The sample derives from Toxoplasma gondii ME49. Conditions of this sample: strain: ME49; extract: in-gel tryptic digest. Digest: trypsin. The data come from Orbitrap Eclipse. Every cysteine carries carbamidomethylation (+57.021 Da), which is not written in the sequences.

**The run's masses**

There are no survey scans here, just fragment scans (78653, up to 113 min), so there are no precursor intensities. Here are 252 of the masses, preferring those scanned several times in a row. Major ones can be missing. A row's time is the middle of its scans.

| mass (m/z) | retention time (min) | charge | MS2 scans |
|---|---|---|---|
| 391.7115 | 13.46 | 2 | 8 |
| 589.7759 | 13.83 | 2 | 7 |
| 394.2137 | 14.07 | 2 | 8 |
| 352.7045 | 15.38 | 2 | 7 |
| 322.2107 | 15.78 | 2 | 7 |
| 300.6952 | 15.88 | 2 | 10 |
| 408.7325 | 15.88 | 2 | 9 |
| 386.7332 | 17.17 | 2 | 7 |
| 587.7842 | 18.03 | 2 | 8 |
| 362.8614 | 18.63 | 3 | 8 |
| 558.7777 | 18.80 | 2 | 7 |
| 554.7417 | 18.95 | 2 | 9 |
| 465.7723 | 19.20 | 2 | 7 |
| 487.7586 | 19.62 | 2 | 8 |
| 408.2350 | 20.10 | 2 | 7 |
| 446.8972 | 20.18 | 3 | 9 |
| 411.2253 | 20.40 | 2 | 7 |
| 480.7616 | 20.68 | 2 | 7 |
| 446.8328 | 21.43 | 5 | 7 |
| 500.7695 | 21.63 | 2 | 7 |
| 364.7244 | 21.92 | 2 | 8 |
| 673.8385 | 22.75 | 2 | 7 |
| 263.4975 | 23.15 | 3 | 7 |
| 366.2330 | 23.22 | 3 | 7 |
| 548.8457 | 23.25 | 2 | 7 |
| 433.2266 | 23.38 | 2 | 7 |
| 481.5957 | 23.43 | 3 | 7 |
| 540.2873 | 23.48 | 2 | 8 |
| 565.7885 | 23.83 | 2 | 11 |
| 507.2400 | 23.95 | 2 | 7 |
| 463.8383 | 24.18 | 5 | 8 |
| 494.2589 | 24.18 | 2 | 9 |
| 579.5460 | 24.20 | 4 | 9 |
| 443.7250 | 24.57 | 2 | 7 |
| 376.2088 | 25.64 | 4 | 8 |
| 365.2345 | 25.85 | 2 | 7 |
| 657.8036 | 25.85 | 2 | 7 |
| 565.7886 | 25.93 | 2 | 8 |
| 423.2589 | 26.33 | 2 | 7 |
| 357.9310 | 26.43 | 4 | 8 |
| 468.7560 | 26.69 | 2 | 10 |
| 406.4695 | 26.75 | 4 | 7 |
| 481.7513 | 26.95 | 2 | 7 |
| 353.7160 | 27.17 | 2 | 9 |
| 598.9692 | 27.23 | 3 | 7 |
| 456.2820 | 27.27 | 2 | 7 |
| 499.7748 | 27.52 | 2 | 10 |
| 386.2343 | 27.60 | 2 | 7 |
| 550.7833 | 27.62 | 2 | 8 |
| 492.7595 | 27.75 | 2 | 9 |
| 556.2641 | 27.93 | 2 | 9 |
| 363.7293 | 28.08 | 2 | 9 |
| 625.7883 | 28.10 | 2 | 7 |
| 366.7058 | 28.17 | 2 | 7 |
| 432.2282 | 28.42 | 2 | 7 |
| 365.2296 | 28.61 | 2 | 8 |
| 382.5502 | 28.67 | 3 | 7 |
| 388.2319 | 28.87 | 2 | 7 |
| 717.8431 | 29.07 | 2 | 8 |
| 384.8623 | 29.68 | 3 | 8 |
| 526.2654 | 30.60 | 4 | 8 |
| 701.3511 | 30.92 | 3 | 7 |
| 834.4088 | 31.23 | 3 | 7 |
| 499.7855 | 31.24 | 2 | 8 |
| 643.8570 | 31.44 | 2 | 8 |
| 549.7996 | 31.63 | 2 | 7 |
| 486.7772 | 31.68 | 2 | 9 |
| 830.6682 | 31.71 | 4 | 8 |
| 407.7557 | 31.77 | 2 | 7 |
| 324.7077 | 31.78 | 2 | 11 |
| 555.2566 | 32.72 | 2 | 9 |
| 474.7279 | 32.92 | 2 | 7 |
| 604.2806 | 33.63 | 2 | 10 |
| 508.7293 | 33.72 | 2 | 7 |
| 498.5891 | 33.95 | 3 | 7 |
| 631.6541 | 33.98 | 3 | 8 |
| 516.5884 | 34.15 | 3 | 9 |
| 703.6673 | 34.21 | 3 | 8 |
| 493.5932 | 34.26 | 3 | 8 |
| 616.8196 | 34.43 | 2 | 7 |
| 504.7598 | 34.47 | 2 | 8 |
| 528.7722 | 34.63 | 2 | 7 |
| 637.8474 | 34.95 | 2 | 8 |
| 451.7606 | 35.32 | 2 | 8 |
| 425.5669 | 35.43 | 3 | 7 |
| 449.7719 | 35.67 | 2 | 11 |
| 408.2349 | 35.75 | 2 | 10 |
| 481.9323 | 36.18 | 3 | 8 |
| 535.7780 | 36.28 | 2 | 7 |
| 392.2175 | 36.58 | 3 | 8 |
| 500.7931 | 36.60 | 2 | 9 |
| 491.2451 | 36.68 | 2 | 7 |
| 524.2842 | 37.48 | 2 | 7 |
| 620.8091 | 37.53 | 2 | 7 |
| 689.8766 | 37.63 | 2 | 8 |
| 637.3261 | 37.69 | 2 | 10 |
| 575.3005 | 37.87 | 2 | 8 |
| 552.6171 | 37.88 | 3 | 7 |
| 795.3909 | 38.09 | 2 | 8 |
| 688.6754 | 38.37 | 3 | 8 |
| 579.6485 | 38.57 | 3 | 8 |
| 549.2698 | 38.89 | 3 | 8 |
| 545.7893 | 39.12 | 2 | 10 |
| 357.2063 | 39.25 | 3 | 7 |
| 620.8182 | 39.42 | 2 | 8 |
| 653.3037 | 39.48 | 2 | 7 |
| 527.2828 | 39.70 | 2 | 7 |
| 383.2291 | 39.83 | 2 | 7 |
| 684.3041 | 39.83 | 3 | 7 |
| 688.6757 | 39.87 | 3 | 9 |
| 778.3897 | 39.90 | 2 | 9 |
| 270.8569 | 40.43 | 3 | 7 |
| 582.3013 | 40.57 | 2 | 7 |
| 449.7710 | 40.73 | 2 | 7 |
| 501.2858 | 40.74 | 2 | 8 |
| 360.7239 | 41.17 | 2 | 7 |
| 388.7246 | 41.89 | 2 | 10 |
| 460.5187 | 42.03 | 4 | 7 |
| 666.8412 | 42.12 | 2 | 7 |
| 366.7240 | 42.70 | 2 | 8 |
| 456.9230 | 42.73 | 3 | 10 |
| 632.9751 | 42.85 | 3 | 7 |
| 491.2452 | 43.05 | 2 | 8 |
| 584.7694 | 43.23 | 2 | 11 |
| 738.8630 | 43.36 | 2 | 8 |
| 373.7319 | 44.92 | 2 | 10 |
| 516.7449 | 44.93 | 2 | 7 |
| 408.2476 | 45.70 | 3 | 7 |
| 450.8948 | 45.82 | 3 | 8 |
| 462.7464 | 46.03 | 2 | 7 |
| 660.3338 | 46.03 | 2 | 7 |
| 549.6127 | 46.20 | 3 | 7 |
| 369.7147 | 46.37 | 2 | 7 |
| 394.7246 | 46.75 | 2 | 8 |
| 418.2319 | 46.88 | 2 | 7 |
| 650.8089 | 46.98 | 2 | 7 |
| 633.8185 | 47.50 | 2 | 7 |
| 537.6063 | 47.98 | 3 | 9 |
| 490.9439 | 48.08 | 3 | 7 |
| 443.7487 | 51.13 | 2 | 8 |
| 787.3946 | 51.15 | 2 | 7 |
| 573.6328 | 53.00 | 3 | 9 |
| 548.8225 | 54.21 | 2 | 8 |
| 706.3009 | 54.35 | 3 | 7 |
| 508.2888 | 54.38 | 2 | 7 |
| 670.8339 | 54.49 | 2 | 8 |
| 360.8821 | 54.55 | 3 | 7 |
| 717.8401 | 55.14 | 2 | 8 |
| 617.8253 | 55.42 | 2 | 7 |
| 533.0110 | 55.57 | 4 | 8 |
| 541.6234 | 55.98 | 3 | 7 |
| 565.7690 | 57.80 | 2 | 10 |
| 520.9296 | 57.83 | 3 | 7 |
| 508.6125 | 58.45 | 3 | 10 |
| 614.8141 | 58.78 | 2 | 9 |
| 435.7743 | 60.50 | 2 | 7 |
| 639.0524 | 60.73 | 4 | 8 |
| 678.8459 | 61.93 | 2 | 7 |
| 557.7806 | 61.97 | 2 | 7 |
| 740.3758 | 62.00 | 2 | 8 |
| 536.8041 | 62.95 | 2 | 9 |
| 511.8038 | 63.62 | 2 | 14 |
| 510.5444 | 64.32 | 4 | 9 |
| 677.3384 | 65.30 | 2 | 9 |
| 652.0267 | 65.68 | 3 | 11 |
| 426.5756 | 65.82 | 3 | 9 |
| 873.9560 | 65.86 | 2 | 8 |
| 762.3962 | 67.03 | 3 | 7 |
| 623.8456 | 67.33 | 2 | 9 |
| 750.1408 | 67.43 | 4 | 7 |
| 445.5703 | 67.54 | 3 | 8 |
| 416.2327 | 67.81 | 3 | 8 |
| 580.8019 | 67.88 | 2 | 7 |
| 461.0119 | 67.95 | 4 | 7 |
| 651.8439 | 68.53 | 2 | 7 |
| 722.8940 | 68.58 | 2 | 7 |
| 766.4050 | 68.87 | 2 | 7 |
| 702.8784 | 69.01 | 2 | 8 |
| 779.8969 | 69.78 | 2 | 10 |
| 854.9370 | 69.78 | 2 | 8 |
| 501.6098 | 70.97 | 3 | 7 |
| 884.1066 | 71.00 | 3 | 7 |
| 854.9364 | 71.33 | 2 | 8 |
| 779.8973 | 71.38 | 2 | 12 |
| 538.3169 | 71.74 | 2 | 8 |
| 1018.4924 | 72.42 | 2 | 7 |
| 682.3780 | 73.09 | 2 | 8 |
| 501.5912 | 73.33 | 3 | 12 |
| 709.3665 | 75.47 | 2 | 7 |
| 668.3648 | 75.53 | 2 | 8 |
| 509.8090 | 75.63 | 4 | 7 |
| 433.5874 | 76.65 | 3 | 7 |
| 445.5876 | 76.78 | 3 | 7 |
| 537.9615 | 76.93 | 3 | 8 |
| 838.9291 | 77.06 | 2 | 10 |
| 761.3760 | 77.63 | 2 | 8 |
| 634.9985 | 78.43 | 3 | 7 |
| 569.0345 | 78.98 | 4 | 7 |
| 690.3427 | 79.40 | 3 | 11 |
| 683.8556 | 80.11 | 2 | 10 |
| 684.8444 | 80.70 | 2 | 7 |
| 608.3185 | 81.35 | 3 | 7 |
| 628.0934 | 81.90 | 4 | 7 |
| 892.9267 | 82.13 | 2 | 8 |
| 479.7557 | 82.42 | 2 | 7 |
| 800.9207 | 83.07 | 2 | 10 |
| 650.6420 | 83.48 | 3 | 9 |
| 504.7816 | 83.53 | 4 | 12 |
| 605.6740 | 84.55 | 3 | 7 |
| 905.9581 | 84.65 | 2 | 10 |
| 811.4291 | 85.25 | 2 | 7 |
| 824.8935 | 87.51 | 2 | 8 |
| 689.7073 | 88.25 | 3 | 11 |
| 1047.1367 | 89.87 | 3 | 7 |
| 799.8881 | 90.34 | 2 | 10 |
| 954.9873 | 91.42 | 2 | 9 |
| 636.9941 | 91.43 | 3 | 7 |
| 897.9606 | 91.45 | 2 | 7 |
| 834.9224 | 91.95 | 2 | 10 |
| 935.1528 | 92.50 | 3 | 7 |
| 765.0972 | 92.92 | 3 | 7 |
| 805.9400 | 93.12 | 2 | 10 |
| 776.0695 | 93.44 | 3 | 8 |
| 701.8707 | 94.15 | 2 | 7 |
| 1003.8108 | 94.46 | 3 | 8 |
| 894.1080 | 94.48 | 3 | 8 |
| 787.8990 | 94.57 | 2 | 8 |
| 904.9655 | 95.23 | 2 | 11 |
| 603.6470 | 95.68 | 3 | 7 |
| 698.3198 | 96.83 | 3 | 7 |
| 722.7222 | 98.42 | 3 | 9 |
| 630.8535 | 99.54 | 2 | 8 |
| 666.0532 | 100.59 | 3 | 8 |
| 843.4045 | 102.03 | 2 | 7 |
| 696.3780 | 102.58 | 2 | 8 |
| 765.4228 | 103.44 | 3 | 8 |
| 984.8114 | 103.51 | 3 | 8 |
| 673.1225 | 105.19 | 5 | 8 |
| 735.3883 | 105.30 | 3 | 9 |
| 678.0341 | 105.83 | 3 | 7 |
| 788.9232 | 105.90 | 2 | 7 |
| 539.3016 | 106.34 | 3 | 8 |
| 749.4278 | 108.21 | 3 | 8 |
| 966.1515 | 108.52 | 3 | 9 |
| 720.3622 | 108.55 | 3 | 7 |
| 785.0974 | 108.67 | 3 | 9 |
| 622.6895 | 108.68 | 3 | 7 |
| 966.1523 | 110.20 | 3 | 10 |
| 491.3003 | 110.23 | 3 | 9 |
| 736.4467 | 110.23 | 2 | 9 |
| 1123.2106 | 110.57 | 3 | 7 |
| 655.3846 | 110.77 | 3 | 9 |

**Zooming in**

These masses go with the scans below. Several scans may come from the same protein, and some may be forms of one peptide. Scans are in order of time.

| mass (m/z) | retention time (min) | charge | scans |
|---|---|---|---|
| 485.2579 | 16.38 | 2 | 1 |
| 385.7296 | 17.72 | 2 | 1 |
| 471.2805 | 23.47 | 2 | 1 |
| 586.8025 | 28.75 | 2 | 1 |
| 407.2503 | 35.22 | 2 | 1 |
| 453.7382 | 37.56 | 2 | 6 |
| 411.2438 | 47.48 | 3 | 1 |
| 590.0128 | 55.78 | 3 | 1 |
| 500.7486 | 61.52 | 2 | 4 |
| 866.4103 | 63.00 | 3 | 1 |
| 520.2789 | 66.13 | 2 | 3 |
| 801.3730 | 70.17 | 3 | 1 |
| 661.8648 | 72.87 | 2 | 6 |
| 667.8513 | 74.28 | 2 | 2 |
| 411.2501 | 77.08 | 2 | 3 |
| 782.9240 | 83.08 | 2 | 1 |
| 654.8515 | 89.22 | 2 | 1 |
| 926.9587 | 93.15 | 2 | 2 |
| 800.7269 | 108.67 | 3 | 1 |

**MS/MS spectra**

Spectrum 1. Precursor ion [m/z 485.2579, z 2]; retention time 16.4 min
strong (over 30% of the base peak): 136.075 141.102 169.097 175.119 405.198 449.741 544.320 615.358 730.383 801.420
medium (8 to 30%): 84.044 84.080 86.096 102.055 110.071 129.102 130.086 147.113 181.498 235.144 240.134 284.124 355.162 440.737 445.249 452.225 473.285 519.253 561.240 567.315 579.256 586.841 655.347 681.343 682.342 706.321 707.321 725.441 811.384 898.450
Proposed sequence: APADAAAAGVR, secure
Peak identities:
m/z 801.420: y(9)
m/z 730.383: y(8)
m/z 141.102: a(2)
m/z 449.741: y(10)^2+
m/z 169.097: b(2)
m/z 615.358: y(7)
m/z 175.119: y(1)
m/z 544.320: y(6)
m/z 473.285: y(5)
m/z 284.124: internal PAD
m/z 355.162: b(4)
m/z 240.134: b(3)
m/z 440.737: y(10)-H2O^2+

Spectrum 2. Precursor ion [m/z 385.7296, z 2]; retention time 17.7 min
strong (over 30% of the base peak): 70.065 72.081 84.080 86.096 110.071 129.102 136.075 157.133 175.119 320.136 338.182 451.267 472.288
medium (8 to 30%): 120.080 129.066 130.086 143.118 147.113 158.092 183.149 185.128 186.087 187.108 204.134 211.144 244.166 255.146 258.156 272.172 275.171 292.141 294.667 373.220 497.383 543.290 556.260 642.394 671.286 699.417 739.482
Proposed sequence: AGGLVTPR, secure
Peak identities:
m/z 86.096: immonium L/I
m/z 72.081: immonium V
m/z 175.119: y(1)
m/z 472.288: y(4)
m/z 70.065: immonium P
m/z 373.220: y(3)
m/z 186.087: b(3)
m/z 699.417: y(7)
m/z 158.092: a(3)
m/z 255.146: y(2)-NH3
m/z 642.394: y(6)
m/z 129.066: b(2)
m/z 272.172: y(2)

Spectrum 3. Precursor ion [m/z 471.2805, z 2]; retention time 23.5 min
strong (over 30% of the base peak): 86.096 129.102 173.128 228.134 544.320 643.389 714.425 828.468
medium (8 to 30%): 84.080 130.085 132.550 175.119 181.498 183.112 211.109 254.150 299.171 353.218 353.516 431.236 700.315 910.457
Proposed sequence: LNAVLQQR, secure
Peak identities:
m/z 714.425: y(6)
m/z 86.096: immonium L/I
m/z 544.320: y(4)
m/z 228.134: b(2)
m/z 643.389: y(5)
m/z 828.468: y(7)
m/z 175.119: y(1)
m/z 431.236: y(3)
m/z 299.171: b(3)
m/z 211.109: b(2)-NH3

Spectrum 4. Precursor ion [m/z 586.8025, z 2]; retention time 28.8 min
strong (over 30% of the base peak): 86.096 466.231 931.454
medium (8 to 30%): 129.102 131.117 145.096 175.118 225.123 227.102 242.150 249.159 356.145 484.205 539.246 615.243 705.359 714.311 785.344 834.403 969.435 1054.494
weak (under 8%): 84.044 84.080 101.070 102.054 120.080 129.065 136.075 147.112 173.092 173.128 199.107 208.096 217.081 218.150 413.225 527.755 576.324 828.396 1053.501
Proposed sequence: LQPEEQMVAK, secure
Peak identities:
m/z 931.454: y(8)
m/z 86.096: immonium L/I
m/z 466.231: y(8)^2+
m/z 242.150: b(2)
m/z 615.243: internal PEEQM
m/z 129.102: y(1)-H2O
m/z 484.205: internal QPEE
m/z 834.403: y(7)
m/z 225.123: b(2)-NH3
m/z 227.102: internal PE
m/z 714.311: internal PEEQMV
m/z 356.145: internal PEE
m/z 705.359: y(6)
m/z 147.112: y(1)
m/z 218.150: y(2)
m/z 84.044: immonium E-H2O
m/z 102.054: immonium E
m/z 101.070: immonium Q
m/z 84.080: immonium K-NH3
m/z 199.107: internal PE-CO

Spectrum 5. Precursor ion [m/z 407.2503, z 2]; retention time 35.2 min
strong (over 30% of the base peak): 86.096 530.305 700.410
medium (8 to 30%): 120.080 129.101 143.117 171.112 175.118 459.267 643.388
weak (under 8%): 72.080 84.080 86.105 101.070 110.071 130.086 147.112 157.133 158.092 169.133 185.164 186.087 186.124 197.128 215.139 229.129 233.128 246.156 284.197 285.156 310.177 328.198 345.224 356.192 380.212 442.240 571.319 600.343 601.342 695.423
Proposed sequence: LGLANVAR, secure
Peak identities:
m/z 86.096: immonium L/I
m/z 700.410: y(7)
m/z 530.305: y(5)
m/z 459.267: y(4)
m/z 175.118: y(1)
m/z 643.388: y(6)
m/z 171.112: b(2)
m/z 143.117: a(2)
m/z 72.080: immonium V
m/z 186.087: internal AN
m/z 246.156: y(2)
m/z 229.129: y(2)-NH3
m/z 345.224: y(3)
m/z 285.156: internal ANV
m/z 442.240: y(4)-NH3
m/z 356.192: internal GLAN
m/z 158.092: y(1)-NH3
m/z 328.198: y(3)-NH3
m/z 284.197: b(3)

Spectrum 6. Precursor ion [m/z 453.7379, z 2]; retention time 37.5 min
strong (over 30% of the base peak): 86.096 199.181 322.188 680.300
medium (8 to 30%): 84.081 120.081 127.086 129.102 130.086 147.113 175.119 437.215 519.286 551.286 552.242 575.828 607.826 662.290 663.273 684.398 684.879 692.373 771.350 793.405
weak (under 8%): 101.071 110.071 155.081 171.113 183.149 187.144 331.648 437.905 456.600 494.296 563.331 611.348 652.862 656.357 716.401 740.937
Proposed sequence: LIQDDFR, secure
Peak identities:
m/z 86.096: immonium L/I
m/z 680.300: y(5)
m/z 322.188: y(2)
m/z 199.181: a(2)
m/z 175.119: y(1)
m/z 663.273: y(5)-NH3
m/z 120.081: immonium F
m/z 437.215: y(3)
m/z 552.242: y(4)
m/z 662.290: y(5)-H2O
m/z 331.648: y(5)-H2O^2+
m/z 101.071: immonium Q

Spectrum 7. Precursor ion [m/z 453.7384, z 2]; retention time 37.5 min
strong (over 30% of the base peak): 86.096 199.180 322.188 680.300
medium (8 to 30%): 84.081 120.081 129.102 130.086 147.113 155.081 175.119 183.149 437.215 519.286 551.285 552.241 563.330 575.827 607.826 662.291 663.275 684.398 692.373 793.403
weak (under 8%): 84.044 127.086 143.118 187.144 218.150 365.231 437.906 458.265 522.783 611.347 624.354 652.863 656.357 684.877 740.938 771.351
Same precursor as scan 6 and at about the same time. Recurring here: that scan's y(1), y(2), y(3), y(4) and y(5).
Proposed sequence: LIQDDFR, secure
Peak identities:
m/z 86.096: immonium L/I
m/z 680.300: y(5)
m/z 322.188: y(2)
m/z 199.180: a(2)
m/z 175.119: y(1)
m/z 663.275: y(5)-NH3
m/z 552.241: y(4)
m/z 120.081: immonium F
m/z 437.215: y(3)
m/z 662.291: y(5)-H2O
m/z 84.044: immonium Q-NH3

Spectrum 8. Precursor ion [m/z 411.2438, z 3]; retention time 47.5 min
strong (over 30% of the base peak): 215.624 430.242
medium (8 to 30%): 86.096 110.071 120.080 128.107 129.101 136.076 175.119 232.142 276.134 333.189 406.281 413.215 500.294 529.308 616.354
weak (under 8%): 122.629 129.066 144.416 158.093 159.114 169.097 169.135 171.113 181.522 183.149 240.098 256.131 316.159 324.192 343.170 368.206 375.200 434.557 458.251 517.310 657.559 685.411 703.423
Proposed sequence: no peptide assigned

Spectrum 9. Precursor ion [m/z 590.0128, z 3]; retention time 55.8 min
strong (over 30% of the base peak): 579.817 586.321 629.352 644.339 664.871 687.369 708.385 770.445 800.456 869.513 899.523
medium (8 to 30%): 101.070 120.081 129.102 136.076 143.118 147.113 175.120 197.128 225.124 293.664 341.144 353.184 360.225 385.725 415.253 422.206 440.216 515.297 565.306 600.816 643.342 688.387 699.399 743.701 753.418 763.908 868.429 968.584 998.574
Proposed sequence: KLVTEQAVVLTPEGGVK, secure
Peak identities:
m/z 586.321: y(6)
m/z 770.445: b(7)
m/z 800.456: y(8)
m/z 869.513: b(8)
m/z 687.369: y(7)
m/z 899.523: y(9)
m/z 129.102: y(1)-H2O
m/z 699.399: b(6)
m/z 968.584: b(9)
m/z 440.216: internal PEGGV
m/z 360.225: y(4)
m/z 101.070: immonium Q
m/z 147.113: y(1)
m/z 293.664: y(6)^2+
m/z 341.144: internal PEGG
m/z 385.725: b(7)^2+
m/z 753.418: b(7)-NH3

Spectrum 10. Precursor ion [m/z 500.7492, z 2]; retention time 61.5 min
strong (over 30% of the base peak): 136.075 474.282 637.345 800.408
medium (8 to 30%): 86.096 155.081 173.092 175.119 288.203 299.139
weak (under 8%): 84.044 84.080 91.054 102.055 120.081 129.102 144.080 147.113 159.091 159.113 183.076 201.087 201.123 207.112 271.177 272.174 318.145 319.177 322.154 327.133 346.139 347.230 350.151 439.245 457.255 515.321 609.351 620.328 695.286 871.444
Proposed sequence: EAYYWIR, secure
Peak identities:
m/z 136.075: immonium Y
m/z 474.282: y(3)
m/z 637.345: y(4)
m/z 800.408: y(5)
m/z 175.119: y(1)
m/z 288.203: y(2)
m/z 173.092: a(2)
m/z 299.139: internal YY-CO
m/z 86.096: immonium L/I
m/z 201.087: b(2)
m/z 183.076: b(2)-H2O
m/z 102.055: a(1)
m/z 84.044: immonium E-H2O
m/z 159.091: immonium W
m/z 871.444: y(6)
m/z 271.177: y(2)-NH3
m/z 457.255: y(3)-NH3
m/z 350.151: internal YW
m/z 346.139: b(3)-H2O
m/z 322.154: internal YW-CO
m/z 319.177: y(4)^2+
m/z 695.286: b(5)-H2O
m/z 327.133: internal YY

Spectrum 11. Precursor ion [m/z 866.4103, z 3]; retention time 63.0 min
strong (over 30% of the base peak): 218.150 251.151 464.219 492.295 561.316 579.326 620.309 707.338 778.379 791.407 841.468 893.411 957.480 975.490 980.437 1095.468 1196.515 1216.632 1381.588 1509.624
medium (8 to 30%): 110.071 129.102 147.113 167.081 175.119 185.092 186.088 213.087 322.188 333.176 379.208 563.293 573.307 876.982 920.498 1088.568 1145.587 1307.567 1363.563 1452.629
Proposed sequence: LHAGLSPDPSLGAGQTDSDASGVMDAK, secure
Peak identities:
m/z 1196.515: y(12)
m/z 791.407: b(8)
m/z 1095.468: y(11)
m/z 980.437: y(10)
m/z 579.326: b(6)
m/z 778.379: y(8)
m/z 251.151: b(2)
m/z 707.338: y(7)
m/z 464.219: y(4)
m/z 620.309: y(6)
m/z 218.150: y(2)
m/z 1381.588: y(14)
m/z 957.480: b(10)-H2O
m/z 975.490: b(10)
m/z 561.316: b(6)-H2O
m/z 893.411: y(9)
m/z 1216.632: b(13)
m/z 492.295: b(5)
m/z 1088.568: b(11)
m/z 213.087: internal PD
m/z 186.088: internal GQ
m/z 322.188: b(3)
m/z 573.307: b(12)^2+
m/z 1145.587: b(12)
m/z 333.176: y(3)
m/z 379.208: b(4)
m/z 185.092: internal SP
m/z 147.113: y(1)
m/z 129.102: y(1)-H2O
m/z 167.081: internal SP-H2O
m/z 563.293: y(5)
m/z 110.071: immonium H
m/z 1363.563: y(14)-H2O
m/z 1452.629: y(15)

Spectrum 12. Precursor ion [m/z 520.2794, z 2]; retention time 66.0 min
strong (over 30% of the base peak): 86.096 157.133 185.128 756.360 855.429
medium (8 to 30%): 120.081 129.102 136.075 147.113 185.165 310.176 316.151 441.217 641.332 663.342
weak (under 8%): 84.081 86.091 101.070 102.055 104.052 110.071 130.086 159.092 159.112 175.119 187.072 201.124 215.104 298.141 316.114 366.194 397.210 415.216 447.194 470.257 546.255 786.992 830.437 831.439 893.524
Proposed sequence: ALVDSLMYK, secure
Peak identities:
m/z 855.429: y(7)
m/z 157.133: a(2)
m/z 86.096: immonium L/I
m/z 756.360: y(6)
m/z 185.128: b(2)
m/z 641.332: y(5)
m/z 310.176: y(2)
m/z 147.113: y(1)
m/z 441.217: y(3)
m/z 129.102: y(1)-H2O
m/z 136.075: immonium Y
m/z 316.151: internal DSL
m/z 447.194: internal DSLM
m/z 298.141: internal DSL-H2O
m/z 84.081: immonium K-NH3
m/z 415.216: internal LVDS
m/z 130.086: y(1)-NH3
m/z 215.104: internal VD
m/z 201.124: internal SL
m/z 104.052: immonium M

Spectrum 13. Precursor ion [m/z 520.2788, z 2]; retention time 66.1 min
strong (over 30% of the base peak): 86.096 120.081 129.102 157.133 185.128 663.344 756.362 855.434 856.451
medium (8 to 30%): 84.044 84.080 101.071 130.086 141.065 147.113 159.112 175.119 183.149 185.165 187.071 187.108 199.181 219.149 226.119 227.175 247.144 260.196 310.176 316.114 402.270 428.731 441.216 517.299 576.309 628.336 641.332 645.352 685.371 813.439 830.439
The same precursor as scan 12 and at about the same time. Shared peaks include scan 12's b(2), y(1), y(2), y(3), y(5), y(6) and y(7).
Proposed sequence: ALVDSLMYK, secure
Peak identities:
m/z 855.434: y(7)
m/z 86.096: immonium L/I
m/z 157.133: a(2)
m/z 756.362: y(6)
m/z 129.102: y(1)-H2O
m/z 185.128: b(2)
m/z 641.332: y(5)
m/z 147.113: y(1)
m/z 310.176: y(2)
m/z 84.080: immonium K-NH3
m/z 130.086: y(1)-NH3
m/z 441.216: y(3)
Further peaks fit a co-eluting peptide: ADELLSVGQQDAALK, charge 3, m/z 519.94; its peaks: b(2) 187.071, y(2) 260.196, b(3) 316.114, y(4) 402.270, y(5) 517.299, y(6) 645.352, y(8) 830.439

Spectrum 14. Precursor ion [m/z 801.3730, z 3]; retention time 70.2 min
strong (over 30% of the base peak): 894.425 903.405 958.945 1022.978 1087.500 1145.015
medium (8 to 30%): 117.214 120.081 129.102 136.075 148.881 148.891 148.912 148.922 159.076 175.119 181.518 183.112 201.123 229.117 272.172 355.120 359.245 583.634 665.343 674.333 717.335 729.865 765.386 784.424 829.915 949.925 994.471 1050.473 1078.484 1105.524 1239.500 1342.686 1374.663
Proposed sequence: IDEGAEEEAEARDEAIEADLAR, secure
Peak identities:
m/z 1145.015: y(21)^2+
m/z 1022.978: y(19)^2+
m/z 958.945: y(17)^2+
m/z 894.425: y(16)^2+
m/z 1087.500: y(20)^2+
m/z 829.915: y(15)^2+
m/z 175.119: y(1)
m/z 994.471: y(18)^2+
m/z 765.386: y(14)^2+
m/z 1078.484: y(20)-H2O^2+
m/z 229.117: b(2)
m/z 729.865: y(13)^2+
m/z 665.343: y(12)^2+
m/z 949.925: y(17)-H2O^2+
m/z 359.245: y(3)
m/z 201.123: a(2)

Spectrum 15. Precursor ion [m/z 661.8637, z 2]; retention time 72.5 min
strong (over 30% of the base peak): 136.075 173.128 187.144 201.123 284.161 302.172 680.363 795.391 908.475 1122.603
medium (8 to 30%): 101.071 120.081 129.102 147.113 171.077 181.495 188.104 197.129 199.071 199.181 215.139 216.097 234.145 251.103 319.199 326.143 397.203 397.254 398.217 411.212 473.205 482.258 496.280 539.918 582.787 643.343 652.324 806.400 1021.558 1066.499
Proposed sequence: SLTLLDPTYATK, secure
Peak identities:
m/z 680.363: y(6)
m/z 908.475: y(8)
m/z 795.391: y(7)
m/z 173.128: a(2)
m/z 284.161: b(3)-H2O
m/z 136.075: immonium Y
m/z 1122.603: y(10)
m/z 302.172: b(3)
m/z 187.144: internal LT-CO
m/z 201.123: b(2)
m/z 1021.558: y(9)
m/z 215.139: internal LT
m/z 129.102: y(1)-H2O
m/z 147.113: y(1)
m/z 319.199: y(3)
m/z 482.258: y(4)
m/z 197.129: internal LT-H2O

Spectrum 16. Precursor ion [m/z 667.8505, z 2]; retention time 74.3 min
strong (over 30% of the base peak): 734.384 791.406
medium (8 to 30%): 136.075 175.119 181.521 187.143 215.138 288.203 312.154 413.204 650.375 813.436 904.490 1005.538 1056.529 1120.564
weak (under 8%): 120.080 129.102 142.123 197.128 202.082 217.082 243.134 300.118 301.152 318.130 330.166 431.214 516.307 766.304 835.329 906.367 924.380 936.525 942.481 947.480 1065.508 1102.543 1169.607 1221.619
Proposed sequence: LTDTLGPSFDIR, secure
Peak identities:
m/z 791.406: y(7)
m/z 734.384: y(6)
m/z 1120.564: y(10)
m/z 904.490: y(8)
m/z 288.203: y(2)
m/z 215.138: b(2)
m/z 1005.538: y(9)
m/z 413.204: b(4)-H2O
m/z 187.143: a(2)
m/z 312.154: b(3)-H2O
m/z 175.119: y(1)
m/z 197.128: b(2)-H2O
m/z 217.082: internal TD
m/z 431.214: b(4)
m/z 1221.619: y(11)
m/z 330.166: b(3)
m/z 300.118: internal TDT-H2O
m/z 318.130: internal TDT
m/z 120.080: immonium F
Further peaks fit a co-eluting peptide: AVHNDDNSAYLSNVLNEYPGAHIR, charge 4, m/z 668.07; its peaks: y(6) 650.375, y(7) 813.436, b(9) 924.380, y(8) 942.481, y(9) 1056.529, y(10) 1169.607

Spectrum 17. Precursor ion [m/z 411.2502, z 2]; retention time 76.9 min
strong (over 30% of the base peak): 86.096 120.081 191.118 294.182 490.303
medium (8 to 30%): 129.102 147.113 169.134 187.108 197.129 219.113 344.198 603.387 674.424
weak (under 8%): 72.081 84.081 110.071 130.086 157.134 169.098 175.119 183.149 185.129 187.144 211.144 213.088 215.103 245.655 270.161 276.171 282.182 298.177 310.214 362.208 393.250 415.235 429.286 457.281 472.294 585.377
Proposed sequence: FAIPVFK, secure
Peak identities:
m/z 120.081: immonium F
m/z 490.303: y(4)
m/z 294.182: y(2)
m/z 86.096: immonium L/I
m/z 191.118: a(2)
m/z 219.113: b(2)
m/z 197.129: internal PV
m/z 603.387: y(5)
m/z 169.134: internal PV-CO
m/z 344.198: internal PVF
m/z 674.424: y(6)
m/z 129.102: y(1)-H2O
m/z 147.113: y(1)
m/z 276.171: y(2)-H2O
m/z 393.250: y(3)
m/z 211.144: internal IP
m/z 84.081: immonium K-NH3
m/z 245.655: y(4)^2+
m/z 130.086: y(1)-NH3
m/z 282.182: internal AIP
m/z 310.214: internal IPV
m/z 72.081: immonium V
m/z 183.149: internal IP-CO
m/z 457.281: internal IPVF
m/z 157.134: internal AI-CO
m/z 185.129: internal AI
m/z 472.294: y(4)-H2O

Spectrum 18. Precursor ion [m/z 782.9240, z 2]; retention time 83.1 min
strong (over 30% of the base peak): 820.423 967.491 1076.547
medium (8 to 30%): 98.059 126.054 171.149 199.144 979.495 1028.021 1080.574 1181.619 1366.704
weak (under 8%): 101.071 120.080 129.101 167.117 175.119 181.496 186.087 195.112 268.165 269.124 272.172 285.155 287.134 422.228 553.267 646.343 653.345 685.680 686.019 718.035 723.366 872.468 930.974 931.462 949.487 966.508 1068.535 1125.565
Proposed sequence: VVGQTLFPGLMSTSK, secure
Peak identities:
m/z 820.423: y(8)
m/z 967.491: y(9)
m/z 171.149: a(2)
m/z 1366.704: y(13)
m/z 1181.619: y(11)
m/z 1080.574: y(10)
m/z 199.144: b(2)
m/z 422.228: y(4)
m/z 287.134: internal GQT
m/z 723.366: y(7)
m/z 120.080: immonium F
m/z 553.267: y(5)
m/z 269.124: internal GQT-H2O
m/z 129.101: y(1)-H2O
m/z 646.343: y(12)-H2O^2+
m/z 285.155: internal VGQ
m/z 186.087: internal GQ
m/z 101.071: immonium Q
m/z 268.165: internal PGL
m/z 949.487: y(9)-H2O

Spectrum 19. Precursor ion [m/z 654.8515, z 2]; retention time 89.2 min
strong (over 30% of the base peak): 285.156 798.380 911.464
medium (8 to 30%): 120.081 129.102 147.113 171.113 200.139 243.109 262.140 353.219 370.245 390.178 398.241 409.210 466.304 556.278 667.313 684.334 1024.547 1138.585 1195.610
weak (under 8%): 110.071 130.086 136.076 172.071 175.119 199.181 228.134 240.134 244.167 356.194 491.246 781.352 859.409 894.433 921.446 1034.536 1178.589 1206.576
Proposed sequence: LGNIINQFFDK, secure
Peak identities:
m/z 911.464: y(7)
m/z 798.380: y(6)
m/z 285.156: b(3)
m/z 1195.610: y(10)
m/z 370.245: a(4)
m/z 556.278: y(4)
m/z 120.081: immonium F
m/z 409.210: y(3)
m/z 1024.547: y(8)
m/z 398.241: b(4)
m/z 200.139: internal NI-CO
m/z 171.113: b(2)
m/z 684.334: y(5)
m/z 262.140: y(2)
m/z 1138.585: y(9)
m/z 390.178: internal NQF
m/z 147.113: y(1)
m/z 243.109: internal NQ
m/z 667.313: y(5)-NH3
m/z 129.102: y(1)-H2O
m/z 781.352: y(6)-NH3
m/z 356.194: internal INQ
m/z 228.134: internal NI
m/z 172.071: internal GN
m/z 1178.589: y(10)-NH3
m/z 130.086: y(1)-NH3
m/z 894.433: y(7)-NH3

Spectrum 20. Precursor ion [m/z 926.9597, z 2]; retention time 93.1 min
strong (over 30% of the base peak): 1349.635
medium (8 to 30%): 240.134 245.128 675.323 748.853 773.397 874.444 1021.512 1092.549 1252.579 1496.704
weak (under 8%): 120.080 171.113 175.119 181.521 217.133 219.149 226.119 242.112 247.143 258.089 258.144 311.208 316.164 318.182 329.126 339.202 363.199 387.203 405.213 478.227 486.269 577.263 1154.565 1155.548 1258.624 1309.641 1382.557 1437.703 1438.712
Proposed sequence: VASVFPCAFTPVELCR, secure
Peak identities:
m/z 1349.635: y(11)
m/z 773.397: y(6)
m/z 1496.704: y(12)
m/z 1092.549: y(9)
m/z 1021.512: y(8)
m/z 240.134: b(3)-H2O
m/z 874.444: y(7)
m/z 1252.579: y(10)
m/z 675.323: y(11)^2+
m/z 245.128: internal FP
m/z 748.853: y(12)^2+
m/z 258.144: b(3)
m/z 120.080: immonium F
m/z 339.202: b(4)-H2O
m/z 217.133: internal FP-CO
m/z 258.089: internal PC
m/z 247.143: internal VF
m/z 329.126: internal PCA
m/z 175.119: y(1)
m/z 171.113: b(2)
m/z 405.213: internal ASVF
m/z 486.269: b(5)-H2O
m/z 219.149: internal VF-CO
m/z 1258.624: b(12)-H2O

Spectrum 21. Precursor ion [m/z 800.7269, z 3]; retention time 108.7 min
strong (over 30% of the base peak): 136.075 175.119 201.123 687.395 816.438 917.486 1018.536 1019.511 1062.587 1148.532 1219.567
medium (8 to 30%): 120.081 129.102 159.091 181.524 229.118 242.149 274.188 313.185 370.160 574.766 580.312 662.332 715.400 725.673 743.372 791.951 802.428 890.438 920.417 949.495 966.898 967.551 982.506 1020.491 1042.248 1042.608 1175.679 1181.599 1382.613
Proposed sequence: DITLHYFEEAYTTENWLVR, probable
Peak identities:
m/z 1219.567: b(10)
m/z 1018.536: y(8)
m/z 917.486: y(7)
m/z 136.075: immonium Y
m/z 816.438: y(6)
m/z 687.395: y(5)
m/z 1148.532: b(9)
m/z 201.123: a(2)
m/z 175.119: y(1)
m/z 743.372: b(6)
m/z 890.438: b(7)
m/z 274.188: y(2)
m/z 120.081: immonium F
m/z 1181.599: y(9)
m/z 229.118: b(2)
m/z 159.091: immonium W
m/z 580.312: b(5)
m/z 574.766: b(9)^2+

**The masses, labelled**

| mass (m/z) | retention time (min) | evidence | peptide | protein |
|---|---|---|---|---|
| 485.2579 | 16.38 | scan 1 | APADAAAAGVR | Adenylate cyclase, putative (S8EYF2) |
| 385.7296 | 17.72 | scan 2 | AGGLVTPR | Adenylate cyclase, putative (S8EYF2) |
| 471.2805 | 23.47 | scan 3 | LNAVLQQR | Adenylate cyclase, putative (S8EYF2) |
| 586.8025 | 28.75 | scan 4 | LQPEEQMVAK | Adenylate cyclase, putative (S8EYF2) |
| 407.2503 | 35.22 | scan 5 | LGLANVAR | Adenylate cyclase, putative (S8EYF2) |
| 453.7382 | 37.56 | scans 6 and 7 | LIQDDFR | dolichyl-diphosphooligosaccharide--protein glycotransferase (A0A125YMR6) |
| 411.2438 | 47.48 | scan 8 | unknown | - |
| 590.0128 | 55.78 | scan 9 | KLVTEQAVVLTPEGGVK | Adenylate cyclase, putative (S8EYF2) |
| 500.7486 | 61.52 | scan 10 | EAYYWIR | dolichyl-diphosphooligosaccharide--protein glycotransferase (A0A125YMR6) |
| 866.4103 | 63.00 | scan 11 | LHAGLSPDPSLGAGQTDSDASGVMDAK | Adenylate cyclase, putative (S8EYF2) |
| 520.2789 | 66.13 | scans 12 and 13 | ALVDSLMYK | dolichyl-diphosphooligosaccharide--protein glycotransferase (A0A125YMR6) |
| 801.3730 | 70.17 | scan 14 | IDEGAEEEAEARDEAIEADLAR | Adenylate cyclase, putative (S8EYF2) |
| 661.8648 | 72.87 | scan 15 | SLTLLDPTYATK | dolichyl-diphosphooligosaccharide--protein glycotransferase (A0A125YMR6) |
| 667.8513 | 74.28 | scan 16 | LTDTLGPSFDIR | Adenylate cyclase, putative (S8EYF2) |
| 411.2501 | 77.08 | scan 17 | FAIPVFK | dolichyl-diphosphooligosaccharide--protein glycotransferase (A0A125YMR6) |
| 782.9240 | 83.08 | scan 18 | VVGQTLFPGLMSTSK | dolichyl-diphosphooligosaccharide--protein glycotransferase (A0A125YMR6) |
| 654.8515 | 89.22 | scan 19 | LGNIINQFFDK | Adenylate cyclase, putative (S8EYF2) |
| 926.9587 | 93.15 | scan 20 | VASVFPCAFTPVELCR | Adenylate cyclase, putative (S8EYF2) |
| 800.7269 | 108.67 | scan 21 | DITLHYFEEAYTTENWLVR | dolichyl-diphosphooligosaccharide--protein glycotransferase (A0A125YMR6) |

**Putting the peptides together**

- Scans 1, 2, 3, 4, 5, 9, 11, 14, 16, 19 and 20: 11 peptides of Adenylate cyclase, putative (TGME49_270865, S8EYF2). These scans cover residues 91-98, 105-116, 177-187, 907-914, 1112-1128, 1307-1333, 1513-1538, 1730-1737, 1849-1859 and 1886-1907 of its 2040 residues.
- Scans 6, 7, 10, 12, 13, 15, 17, 18 and 21: 7 peptides of dolichyl-diphosphooligosaccharide--protein glycotransferase (TGME49_231430, A0A125YMR6). These scans cover residues 128-142, 375-386, 487-493, 553-566, 684-692 and 717-735 of its 753 residues.